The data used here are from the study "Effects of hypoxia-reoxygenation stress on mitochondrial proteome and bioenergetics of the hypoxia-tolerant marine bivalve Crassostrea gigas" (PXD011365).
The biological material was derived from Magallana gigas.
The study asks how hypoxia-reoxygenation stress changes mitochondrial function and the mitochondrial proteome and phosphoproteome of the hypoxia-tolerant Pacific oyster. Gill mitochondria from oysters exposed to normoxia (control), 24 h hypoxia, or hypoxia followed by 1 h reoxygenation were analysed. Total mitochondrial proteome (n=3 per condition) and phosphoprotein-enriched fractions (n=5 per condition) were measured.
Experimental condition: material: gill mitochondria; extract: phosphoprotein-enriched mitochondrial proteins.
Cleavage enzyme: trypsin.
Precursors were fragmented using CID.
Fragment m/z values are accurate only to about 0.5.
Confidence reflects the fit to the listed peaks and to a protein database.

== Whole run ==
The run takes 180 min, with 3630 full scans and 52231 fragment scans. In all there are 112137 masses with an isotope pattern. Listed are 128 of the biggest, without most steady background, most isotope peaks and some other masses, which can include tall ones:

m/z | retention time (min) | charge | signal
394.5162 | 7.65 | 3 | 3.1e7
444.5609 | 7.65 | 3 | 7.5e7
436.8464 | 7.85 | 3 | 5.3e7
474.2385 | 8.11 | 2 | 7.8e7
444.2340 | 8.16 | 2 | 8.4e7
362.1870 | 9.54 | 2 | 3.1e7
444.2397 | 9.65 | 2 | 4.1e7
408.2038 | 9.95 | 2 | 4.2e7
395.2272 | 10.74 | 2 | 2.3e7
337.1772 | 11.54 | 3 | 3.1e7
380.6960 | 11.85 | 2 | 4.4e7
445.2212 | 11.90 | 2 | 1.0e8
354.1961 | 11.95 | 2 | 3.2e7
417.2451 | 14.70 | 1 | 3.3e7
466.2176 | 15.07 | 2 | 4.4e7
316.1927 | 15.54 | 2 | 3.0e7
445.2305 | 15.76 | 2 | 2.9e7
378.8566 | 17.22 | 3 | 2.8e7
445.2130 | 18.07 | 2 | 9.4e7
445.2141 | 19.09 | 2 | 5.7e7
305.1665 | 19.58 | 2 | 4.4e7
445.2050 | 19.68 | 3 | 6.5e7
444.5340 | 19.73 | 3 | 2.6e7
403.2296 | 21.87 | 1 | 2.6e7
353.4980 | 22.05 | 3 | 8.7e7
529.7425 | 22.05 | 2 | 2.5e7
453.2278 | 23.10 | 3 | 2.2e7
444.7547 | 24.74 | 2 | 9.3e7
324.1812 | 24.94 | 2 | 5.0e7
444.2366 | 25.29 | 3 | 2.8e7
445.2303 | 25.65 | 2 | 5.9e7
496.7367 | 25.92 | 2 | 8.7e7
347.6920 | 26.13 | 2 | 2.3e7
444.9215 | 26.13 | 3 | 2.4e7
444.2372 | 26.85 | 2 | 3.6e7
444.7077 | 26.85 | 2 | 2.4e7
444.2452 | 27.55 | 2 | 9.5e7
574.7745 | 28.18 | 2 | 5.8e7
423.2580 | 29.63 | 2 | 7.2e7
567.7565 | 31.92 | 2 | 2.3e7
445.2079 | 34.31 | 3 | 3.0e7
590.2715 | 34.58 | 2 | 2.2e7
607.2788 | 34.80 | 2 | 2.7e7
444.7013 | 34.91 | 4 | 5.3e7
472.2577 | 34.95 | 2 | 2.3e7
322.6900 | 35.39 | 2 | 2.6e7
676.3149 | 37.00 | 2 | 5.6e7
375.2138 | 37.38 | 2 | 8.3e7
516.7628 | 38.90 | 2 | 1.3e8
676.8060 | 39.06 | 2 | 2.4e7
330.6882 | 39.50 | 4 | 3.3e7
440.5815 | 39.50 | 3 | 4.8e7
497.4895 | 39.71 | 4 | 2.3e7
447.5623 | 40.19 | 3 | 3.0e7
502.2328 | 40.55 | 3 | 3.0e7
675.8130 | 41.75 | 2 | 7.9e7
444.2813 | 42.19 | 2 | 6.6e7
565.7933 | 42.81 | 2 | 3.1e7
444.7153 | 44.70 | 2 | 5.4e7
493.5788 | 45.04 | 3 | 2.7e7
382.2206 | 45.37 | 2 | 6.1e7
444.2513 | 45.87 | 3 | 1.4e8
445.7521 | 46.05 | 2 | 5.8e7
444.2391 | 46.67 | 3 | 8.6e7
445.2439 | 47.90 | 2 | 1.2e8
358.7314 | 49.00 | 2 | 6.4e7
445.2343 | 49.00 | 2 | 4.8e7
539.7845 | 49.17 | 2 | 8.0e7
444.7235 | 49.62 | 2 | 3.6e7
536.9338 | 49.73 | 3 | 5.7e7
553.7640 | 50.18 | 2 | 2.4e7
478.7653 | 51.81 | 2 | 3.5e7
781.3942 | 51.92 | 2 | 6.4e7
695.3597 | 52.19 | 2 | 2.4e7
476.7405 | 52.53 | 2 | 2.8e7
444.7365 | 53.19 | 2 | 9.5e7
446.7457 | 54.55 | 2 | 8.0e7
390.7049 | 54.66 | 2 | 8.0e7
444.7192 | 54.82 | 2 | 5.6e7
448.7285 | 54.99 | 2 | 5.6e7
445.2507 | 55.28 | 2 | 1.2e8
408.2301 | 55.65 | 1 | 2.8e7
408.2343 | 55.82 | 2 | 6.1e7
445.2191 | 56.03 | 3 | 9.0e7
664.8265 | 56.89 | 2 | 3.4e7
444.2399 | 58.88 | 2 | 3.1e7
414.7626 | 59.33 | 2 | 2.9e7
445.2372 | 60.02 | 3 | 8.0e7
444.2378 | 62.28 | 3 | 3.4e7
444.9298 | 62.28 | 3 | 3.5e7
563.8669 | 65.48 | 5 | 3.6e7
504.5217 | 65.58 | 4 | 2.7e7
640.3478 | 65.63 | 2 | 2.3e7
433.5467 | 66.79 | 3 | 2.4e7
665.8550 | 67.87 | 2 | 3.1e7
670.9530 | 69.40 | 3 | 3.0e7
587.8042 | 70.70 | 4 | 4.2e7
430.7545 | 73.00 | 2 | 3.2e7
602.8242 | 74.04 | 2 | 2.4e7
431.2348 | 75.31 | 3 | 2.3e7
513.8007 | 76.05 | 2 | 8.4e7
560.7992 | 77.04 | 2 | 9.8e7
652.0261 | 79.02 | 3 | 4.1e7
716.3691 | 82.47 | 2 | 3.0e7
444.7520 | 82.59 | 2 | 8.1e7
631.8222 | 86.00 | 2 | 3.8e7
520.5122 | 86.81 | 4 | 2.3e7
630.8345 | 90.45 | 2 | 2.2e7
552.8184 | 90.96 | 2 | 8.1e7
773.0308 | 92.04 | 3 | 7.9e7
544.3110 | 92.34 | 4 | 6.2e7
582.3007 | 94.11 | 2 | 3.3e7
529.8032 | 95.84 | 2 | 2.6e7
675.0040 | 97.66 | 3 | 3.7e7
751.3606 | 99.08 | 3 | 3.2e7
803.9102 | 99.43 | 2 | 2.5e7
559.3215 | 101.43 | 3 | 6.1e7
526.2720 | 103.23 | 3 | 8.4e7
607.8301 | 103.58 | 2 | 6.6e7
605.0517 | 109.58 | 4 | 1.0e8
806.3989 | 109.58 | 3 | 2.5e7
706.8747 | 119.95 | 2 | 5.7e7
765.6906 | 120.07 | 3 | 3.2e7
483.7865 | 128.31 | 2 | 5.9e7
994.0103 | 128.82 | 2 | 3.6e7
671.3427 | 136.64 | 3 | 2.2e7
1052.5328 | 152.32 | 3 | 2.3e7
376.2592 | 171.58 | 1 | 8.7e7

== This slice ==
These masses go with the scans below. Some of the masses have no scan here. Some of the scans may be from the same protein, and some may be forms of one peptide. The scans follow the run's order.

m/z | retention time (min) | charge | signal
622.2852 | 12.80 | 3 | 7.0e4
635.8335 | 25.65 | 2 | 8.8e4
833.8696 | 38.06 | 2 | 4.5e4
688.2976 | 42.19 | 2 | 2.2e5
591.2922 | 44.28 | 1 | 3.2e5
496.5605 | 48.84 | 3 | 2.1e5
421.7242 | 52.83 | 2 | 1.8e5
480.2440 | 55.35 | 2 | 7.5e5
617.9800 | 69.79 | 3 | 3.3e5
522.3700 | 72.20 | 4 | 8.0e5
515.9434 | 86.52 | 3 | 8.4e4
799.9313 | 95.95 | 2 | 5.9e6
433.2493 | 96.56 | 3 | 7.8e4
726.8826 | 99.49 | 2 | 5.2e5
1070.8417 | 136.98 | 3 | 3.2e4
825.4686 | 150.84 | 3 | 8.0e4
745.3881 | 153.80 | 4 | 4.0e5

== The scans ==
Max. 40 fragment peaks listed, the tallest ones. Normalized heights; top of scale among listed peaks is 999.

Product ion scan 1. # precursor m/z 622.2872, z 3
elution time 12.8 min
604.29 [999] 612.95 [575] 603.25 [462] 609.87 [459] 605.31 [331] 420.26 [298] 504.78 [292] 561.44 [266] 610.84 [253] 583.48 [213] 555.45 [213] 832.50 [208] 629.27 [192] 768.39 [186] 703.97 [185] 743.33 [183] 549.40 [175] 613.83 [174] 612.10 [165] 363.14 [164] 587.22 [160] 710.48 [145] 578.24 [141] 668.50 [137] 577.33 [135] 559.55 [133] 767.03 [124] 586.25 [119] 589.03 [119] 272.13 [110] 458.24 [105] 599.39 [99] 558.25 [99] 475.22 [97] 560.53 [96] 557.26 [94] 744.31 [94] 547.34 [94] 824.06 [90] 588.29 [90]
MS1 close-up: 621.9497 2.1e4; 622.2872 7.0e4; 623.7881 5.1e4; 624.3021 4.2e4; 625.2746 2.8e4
Possible identities:
1. ADRDNHGNQLNPNNER with an M+1 precursor	70%
Annotated peaks: 458.24: b4+, 504.78: b9++, 561.44: b10++, 578.24: y10++, 629.27: y5+, 703.97: y12++, 743.33: y6+, 744.31: y6+ 13C

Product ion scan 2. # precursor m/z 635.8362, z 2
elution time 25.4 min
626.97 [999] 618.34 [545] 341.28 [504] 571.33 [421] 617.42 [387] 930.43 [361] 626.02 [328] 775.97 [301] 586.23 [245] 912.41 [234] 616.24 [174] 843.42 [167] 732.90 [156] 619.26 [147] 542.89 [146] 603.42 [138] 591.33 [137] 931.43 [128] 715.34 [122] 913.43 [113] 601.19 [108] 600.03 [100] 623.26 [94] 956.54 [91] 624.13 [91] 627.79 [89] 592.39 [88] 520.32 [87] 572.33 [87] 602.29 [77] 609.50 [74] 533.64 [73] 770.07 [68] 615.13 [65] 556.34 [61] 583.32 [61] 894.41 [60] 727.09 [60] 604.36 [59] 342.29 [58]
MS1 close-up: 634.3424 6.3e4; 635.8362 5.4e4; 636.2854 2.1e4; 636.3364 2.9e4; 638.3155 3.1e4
Possible identities:
1. VSQLQESGTPPK	99%
Annotated peaks: 341.28: y3+, 542.89: y10++, 556.34: b5+, 586.23: y6+, 626.97: parent-H2O++, 715.34: y7+, 843.42: y8+, 912.41: b9-H2O+, 930.43: b9+, 931.43: b9+ 13C, 956.54: y9+

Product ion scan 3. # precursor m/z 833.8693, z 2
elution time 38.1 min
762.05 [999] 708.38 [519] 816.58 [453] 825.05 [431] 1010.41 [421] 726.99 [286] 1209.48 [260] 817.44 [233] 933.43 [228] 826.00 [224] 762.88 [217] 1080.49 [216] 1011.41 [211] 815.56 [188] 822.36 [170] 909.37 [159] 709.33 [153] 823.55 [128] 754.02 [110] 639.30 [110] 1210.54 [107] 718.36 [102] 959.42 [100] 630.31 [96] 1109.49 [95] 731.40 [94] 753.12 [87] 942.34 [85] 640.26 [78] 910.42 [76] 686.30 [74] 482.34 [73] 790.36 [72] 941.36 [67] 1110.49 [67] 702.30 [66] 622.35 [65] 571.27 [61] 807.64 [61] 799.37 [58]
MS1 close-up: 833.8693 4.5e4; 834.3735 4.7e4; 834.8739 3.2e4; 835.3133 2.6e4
Possible identities:
1. GSPDNSVTSNPEYGSR	90%
Annotated peaks: 482.34: y4+, 639.30: b7-H2O+, 708.38: y6+, 709.33: y6+ 13C, 762.05: y14++, 822.36: y7+, 825.05: parent-H2O++, 909.37: y8+, 910.42: y8+ 13C, 941.36: b10-H2O+, 942.34: b10-NH3+, 959.42: b10+, 1010.41: y9+, 1011.41: y9+ 13C, 1109.49: y10+, 1110.49: y10+ 13C

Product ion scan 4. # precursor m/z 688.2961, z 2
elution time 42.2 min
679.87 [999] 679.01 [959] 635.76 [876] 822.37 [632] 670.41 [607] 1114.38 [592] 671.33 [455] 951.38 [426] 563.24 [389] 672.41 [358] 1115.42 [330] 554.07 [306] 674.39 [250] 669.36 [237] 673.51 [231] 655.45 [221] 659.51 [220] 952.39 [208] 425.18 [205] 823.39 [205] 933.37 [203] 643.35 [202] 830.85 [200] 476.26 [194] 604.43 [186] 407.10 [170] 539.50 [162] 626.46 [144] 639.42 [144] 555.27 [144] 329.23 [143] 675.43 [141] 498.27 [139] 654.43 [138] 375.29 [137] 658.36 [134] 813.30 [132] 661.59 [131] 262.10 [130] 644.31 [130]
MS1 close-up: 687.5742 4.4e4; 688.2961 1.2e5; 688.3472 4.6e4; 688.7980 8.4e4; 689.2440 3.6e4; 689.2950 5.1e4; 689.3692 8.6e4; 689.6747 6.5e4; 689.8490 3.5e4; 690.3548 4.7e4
Possible identities:
1. C[Propionamide]SYEMQSTVEK	75%
Annotated peaks: 262.10: b2+, 375.29: y3+, 407.10: b3-H2O+, 425.18: b3+, 476.26: y4+, 554.07: b4+, 563.24: y5+, 679.01: parent-H2O++, 813.30: b6+, 822.37: y7+, 823.39: y7+ 13C, 933.37: y8-H2O+, 951.38: y8+, 952.39: y8+ 13C, 1114.38: y9+, 1115.42: y9+ 13C

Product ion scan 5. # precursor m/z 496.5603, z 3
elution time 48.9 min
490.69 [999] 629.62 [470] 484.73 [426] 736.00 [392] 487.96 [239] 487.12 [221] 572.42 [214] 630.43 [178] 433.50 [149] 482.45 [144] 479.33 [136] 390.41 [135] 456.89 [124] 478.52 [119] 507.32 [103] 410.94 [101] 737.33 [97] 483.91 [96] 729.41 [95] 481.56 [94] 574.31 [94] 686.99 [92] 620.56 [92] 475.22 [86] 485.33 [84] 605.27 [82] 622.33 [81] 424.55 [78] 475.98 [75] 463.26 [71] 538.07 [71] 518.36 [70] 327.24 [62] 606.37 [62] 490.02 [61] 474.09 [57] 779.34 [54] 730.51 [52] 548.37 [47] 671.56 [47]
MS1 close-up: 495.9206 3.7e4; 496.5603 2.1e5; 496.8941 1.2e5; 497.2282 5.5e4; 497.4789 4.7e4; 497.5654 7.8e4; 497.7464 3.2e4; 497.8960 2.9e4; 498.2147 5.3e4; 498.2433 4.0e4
Possible identities:
1. QTDYDKDDGGVFK	99%
Annotated peaks: 327.24: b3-H2O+, 433.50: y8++ or b7++, 507.32: y5+, 548.37: b10++, 572.42: y10++, 605.27: b5-H2O+ or y6-NH3+, 622.33: y6+, 629.62: y11++, 737.33: y7+

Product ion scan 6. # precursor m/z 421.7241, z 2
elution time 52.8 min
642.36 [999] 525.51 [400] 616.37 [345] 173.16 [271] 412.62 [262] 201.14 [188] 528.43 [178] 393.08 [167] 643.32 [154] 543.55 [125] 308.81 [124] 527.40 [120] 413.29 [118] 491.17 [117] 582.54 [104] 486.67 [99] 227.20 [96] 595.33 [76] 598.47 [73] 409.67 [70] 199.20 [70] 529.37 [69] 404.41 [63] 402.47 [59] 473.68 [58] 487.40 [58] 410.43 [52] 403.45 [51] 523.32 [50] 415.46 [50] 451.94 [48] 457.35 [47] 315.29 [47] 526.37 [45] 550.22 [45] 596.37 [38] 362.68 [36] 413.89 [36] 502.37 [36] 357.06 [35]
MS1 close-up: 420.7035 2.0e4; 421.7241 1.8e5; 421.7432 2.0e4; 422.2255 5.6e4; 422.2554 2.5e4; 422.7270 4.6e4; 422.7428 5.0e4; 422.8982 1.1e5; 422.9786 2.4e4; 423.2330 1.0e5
Possible identities: none found

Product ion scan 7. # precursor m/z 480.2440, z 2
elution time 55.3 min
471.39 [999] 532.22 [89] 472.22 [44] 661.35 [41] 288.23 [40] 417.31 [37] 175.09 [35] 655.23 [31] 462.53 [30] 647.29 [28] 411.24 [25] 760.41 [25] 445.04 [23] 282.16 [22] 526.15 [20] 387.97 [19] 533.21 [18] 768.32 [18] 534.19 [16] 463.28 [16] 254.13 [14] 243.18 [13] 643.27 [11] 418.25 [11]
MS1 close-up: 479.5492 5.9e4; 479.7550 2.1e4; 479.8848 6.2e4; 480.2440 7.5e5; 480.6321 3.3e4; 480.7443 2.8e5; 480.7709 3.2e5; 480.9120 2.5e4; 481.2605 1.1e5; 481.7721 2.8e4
Possible identities:
1. QGLEDEIR	99%
Annotated peaks: 175.09: y1+, 282.16: b3-NH3+, 288.23: y2+, 411.24: b4-NH3+, 417.31: y3+, 418.25: y3+ 13C, 471.39: parent-H2O++, 526.15: b5-NH3+, 532.22: y4+, 533.21: y4+ 13C, 655.23: b6-NH3+, 661.35: y5+, 768.32: b7-NH3+

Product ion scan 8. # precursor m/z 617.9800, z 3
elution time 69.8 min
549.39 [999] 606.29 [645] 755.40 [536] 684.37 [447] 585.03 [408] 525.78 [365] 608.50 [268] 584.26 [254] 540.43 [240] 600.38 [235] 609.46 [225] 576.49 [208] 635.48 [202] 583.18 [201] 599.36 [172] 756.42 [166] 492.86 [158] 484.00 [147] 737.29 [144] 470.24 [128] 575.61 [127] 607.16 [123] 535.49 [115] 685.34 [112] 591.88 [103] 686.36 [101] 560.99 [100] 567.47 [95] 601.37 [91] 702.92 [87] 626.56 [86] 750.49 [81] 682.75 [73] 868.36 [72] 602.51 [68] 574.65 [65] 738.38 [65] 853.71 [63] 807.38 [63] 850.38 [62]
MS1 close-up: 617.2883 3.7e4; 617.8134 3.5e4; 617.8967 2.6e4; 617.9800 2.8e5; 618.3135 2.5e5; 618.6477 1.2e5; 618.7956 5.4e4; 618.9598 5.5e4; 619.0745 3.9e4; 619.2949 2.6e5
Possible identities:
1. ALREESPSNLATLC[Carbamidomethyl]YK	99%
Annotated peaks: 470.24: y3+, 492.86: b9++, 535.49: y9++, 540.43: b10-H2O++, 549.39: b10++, 585.03: b11++, 599.36: b5+, 635.48: b12++, 684.37: y5+, 685.34: y5+ 13C, 755.40: y6+, 850.38: y7-H2O+, 853.71: b15++, 868.36: y7+

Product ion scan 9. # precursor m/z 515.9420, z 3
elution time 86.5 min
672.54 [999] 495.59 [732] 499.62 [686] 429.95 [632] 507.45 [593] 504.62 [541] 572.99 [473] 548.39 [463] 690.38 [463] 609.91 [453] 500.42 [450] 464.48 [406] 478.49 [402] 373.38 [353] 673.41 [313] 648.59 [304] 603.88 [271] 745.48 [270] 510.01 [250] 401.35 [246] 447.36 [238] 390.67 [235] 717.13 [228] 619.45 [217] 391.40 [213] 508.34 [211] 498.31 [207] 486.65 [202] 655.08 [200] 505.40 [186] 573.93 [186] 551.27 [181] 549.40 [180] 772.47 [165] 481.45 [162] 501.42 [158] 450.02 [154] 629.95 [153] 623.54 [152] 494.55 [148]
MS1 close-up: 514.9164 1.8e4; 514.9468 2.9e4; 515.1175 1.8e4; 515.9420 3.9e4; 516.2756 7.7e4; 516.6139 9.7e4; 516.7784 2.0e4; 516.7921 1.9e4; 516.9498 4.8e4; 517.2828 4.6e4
Possible identities:
1. IHREEDFAFILR	99%
Annotated peaks: 390.67: b6++, 401.35: y3+, 464.48: b7++, 478.49: y11+++, 499.62: b8++, 548.39: y4+, 549.40: y4+ 13C, 619.45: y5+, 629.95: b10++, 648.59: y10++, 717.13: y11++

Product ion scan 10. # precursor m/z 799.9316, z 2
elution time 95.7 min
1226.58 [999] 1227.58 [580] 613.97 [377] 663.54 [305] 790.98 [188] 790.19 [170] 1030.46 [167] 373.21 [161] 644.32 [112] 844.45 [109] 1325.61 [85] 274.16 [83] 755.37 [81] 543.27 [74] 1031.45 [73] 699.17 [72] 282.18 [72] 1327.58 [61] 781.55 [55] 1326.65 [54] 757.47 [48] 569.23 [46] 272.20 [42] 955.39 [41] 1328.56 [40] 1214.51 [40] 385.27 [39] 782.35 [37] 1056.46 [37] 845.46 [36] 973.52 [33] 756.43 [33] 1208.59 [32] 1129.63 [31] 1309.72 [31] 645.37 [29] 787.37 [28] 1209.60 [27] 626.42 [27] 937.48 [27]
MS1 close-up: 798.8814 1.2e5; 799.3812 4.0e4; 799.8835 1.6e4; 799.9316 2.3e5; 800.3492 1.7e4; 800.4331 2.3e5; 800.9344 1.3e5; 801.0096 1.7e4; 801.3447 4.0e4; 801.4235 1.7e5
Possible identities:
1. [Gln->pyro-Glu]-QC[Carbamidomethyl]TPVAKVTGVTQVK	55%
Annotated peaks: 272.20: b2+, 373.21: b3+, 569.23: b5+, 613.97: y12++, 790.98: parent-H2O++, 1030.46: y10+, 1031.45: y10+ 13C, 1129.63: y11+, 1226.58: y12+, 1227.58: y12+ 13C, 1309.72: y13-H2O+, 1325.61: a13+, 1327.58: y13+, 1328.56: y13+ 13C

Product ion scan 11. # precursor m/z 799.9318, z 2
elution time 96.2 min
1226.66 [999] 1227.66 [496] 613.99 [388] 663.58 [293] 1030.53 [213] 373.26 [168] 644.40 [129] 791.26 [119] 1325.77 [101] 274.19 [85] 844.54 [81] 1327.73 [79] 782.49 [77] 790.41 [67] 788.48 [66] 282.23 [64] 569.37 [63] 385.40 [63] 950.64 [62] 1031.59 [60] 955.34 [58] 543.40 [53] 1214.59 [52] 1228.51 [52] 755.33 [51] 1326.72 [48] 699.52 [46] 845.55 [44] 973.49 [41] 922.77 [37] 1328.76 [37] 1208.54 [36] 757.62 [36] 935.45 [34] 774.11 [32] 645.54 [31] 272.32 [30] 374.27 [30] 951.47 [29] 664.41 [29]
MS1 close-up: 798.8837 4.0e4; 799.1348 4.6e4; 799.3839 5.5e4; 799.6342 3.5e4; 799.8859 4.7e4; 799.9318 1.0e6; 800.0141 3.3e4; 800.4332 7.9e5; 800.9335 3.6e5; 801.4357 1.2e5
Possible identities:
1. [Gln->pyro-Glu]-QC[Carbamidomethyl]TPVAKVTGVTQVK	70%
Annotated peaks: 373.26: b3+, 613.99: y12++, 1030.53: y10+, 1031.59: y10+ 13C, 1208.54: b12-NH3+, 1226.66: y12+, 1227.66: y12+ 13C, 1327.73: y13+, 1328.76: y13+ 13C

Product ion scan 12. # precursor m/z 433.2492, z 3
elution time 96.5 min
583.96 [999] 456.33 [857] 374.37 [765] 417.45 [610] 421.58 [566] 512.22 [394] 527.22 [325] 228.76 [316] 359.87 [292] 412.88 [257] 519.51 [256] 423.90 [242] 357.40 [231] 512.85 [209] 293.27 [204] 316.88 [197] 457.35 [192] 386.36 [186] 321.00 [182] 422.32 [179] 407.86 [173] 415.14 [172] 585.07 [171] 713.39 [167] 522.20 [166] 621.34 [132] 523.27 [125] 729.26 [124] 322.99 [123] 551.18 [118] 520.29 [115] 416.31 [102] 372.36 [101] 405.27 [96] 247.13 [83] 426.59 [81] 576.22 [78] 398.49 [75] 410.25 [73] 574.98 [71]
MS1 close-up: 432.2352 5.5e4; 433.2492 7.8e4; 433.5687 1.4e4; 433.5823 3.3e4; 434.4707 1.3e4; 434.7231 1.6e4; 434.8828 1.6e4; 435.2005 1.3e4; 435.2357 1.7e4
Possible identities:
1. MKIPDWAPIVK	99%
Annotated peaks: 228.76: y4++, 293.27: b5++, 357.40: y6++, 386.36: b6++, 415.14: y7++, 421.58: b7++, 456.33: y4+, 457.35: y4+ 13C, 527.22: y5+, 574.98: y10-H2O++, 576.22: b10++, 583.96: y10++, 713.39: y6+

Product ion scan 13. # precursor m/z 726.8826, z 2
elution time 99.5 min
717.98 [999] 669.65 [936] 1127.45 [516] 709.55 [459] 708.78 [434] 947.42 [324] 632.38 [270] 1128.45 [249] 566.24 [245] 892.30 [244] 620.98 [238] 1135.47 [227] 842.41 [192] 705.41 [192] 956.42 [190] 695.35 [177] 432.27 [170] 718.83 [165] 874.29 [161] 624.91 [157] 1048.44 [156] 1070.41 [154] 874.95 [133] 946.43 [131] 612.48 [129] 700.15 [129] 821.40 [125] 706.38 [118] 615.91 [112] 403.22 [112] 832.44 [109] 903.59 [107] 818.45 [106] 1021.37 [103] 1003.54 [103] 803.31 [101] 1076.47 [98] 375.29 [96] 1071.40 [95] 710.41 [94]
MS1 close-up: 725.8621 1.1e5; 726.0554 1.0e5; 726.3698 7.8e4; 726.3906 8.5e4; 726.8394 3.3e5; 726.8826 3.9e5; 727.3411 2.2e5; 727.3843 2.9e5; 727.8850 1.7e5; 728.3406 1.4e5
Possible identities:
1. GFLSTDTVTVGDIK	99%
Annotated peaks: 375.29: y3+, 432.27: y4+, 620.98: b6+, 624.91: y12++, 632.38: y6+, 717.98: parent-H2O++, 803.31: b8-H2O+, 821.40: b8+, 832.44: y8+, 947.42: y9+, 1003.54: b10-H2O+, 1021.37: b10+, 1048.44: y10+, 1135.47: y11+

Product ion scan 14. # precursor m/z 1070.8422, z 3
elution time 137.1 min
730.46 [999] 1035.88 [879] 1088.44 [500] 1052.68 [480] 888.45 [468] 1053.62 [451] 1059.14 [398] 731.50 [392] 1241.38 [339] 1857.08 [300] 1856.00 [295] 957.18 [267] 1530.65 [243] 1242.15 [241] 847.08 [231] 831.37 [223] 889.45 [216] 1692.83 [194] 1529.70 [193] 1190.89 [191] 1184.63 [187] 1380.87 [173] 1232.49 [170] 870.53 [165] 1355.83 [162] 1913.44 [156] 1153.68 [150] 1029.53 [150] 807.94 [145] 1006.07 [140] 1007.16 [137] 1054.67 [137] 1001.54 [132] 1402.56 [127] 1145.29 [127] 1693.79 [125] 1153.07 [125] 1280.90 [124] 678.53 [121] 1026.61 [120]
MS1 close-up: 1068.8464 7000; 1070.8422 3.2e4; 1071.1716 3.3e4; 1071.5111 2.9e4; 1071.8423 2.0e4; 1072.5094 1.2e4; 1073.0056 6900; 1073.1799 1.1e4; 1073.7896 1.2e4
Possible identities:
1. GPEPEPLSNYMDAQYYGPISIGTPPQNFK	90%
Annotated peaks: 678.53: y13++, 730.46: y6+, 731.50: y6+ 13C, 831.37: y7+, 847.08: b15++, 870.53: y8-H2O+, 888.45: y8+, 889.45: y8+ 13C, 957.18: b17++, 1001.54: y9+, 1088.44: y10+, 1153.07: b21-H2O++, 1184.63: y11-NH3+, 1190.89: b22++, 1241.38: b23++, 1280.90: b24-H2O++ or y12-H2O+, 1355.83: y13+, 1402.56: b26++, 1529.70: b14+, 1692.83: b15+, 1693.79: b15+ 13C, 1856.00: b16+, 1857.08: b16+ 13C

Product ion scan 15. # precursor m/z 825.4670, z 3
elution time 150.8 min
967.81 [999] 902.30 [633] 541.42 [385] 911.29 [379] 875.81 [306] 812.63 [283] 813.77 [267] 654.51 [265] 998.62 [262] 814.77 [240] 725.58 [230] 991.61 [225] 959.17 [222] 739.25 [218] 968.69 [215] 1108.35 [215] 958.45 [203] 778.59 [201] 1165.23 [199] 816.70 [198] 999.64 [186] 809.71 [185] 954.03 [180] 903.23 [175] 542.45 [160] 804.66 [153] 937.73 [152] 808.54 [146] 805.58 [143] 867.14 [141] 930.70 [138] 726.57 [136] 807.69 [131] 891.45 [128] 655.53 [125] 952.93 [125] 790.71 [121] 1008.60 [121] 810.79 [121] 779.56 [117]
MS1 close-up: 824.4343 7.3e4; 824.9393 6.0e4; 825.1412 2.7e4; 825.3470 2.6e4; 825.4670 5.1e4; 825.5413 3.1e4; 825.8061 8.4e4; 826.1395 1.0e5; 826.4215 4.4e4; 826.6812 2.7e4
Possible identities:
1. IALANAGNLGGGSGPLIDASALPALLK	90%
Annotated peaks: 541.42: y5+, 542.45: y5+ 13C, 654.51: y6+, 655.53: y6+ 13C, 725.58: y7+, 726.57: y7+ 13C, 739.25: b17++, 790.71: y17++, 812.63: y8+, 875.81: y19++ or b20++, 902.30: b21-H2O++, 911.29: b21++, 967.81: b22++, 991.61: b12-H2O+, 998.62: y10+, 999.64: y10+ 13C, 1108.35: b25++

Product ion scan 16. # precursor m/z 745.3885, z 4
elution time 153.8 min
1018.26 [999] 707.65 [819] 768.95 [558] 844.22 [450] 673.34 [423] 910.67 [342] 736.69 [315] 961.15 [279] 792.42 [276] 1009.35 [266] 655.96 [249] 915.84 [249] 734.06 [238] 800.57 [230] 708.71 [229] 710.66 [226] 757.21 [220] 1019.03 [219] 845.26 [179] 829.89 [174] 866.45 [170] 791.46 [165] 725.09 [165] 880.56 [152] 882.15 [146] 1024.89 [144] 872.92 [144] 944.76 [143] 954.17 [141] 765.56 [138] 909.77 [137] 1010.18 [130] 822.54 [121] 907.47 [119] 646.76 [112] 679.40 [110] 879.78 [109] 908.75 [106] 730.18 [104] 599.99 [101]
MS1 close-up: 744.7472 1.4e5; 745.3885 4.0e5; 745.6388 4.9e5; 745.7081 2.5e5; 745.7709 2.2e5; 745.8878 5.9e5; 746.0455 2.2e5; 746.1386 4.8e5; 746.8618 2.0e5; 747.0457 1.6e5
Possible identities: no peptide assigned

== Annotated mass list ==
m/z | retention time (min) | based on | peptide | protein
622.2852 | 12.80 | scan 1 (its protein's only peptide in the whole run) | ADRDNHGNQLNPNNER with an M+1 precursor (uncertain) | Uncharacterized protein (K1PVB4), if the peptide is right (rests on one peptide)
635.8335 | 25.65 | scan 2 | VSQLQESGTPPK | ATP-binding cassette sub-family A member 5 (K1S066)
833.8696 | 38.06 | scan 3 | GSPDNSVTSNPEYGSR | Doublecortin domain-containing protein (A0A8W8N8K8)
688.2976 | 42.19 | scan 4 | C[Propionamide]SYEMQSTVEK (uncertain) | Dynamin-type G domain-containing protein (A0A8W8K731), if the peptide is right
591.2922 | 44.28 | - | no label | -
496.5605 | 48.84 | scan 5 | QTDYDKDDGGVFK | Doublecortin domain-containing protein (A0A8W8N8K8)
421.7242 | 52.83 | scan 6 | no label | -
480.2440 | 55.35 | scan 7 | QGLEDEIR | Dynamin-type G domain-containing protein (A0A8W8K731)
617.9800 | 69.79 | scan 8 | ALREESPSNLATLC[Carbamidomethyl]YK | Protein HID1 (A0A8W8LEG5)
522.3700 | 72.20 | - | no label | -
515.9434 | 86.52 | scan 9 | IHREEDFAFILR | Protein HID1 (A0A8W8LEG5)
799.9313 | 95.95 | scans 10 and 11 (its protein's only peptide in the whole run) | [Gln->pyro-Glu]-QC[Carbamidomethyl]TPVAKVTGVTQVK (uncertain) | Uncharacterized protein (A0A8W8NJY5), if the peptide is right (rests on one peptide)
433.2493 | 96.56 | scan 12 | MKIPDWAPIVK | Small ribosomal subunit protein eS19 (A0A8W8L2H8)
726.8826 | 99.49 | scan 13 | GFLSTDTVTVGDIK | Lysosomal aspartic protease (K1P5Z3)
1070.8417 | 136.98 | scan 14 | GPEPEPLSNYMDAQYYGPISIGTPPQNFK | Lysosomal aspartic protease (K1P5Z3)
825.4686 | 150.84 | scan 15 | IALANAGNLGGGSGPLIDASALPALLK | ABC transporter domain-containing protein (A0A8W8ND90)
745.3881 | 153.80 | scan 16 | no label | -

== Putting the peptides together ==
- Scans 3 and 5: 2 peptides of Doublecortin domain-containing protein (A0A8W8N8K8, Magallana gigas). These scans cover residues 280-295 and 322-334 of its 1720 residues.
- Scans 8 and 9: 2 peptides of Protein HID1 (A0A8W8LEG5, Magallana gigas). These scans cover residues 57-72 and 328-339 of its 824 residues.
- Scans 13 and 14: 2 peptides of Lysosomal aspartic protease (CGI_10009991, K1P5Z3, Magallana gigas). These scans cover residues 56-84 and 140-153 of its 439 residues.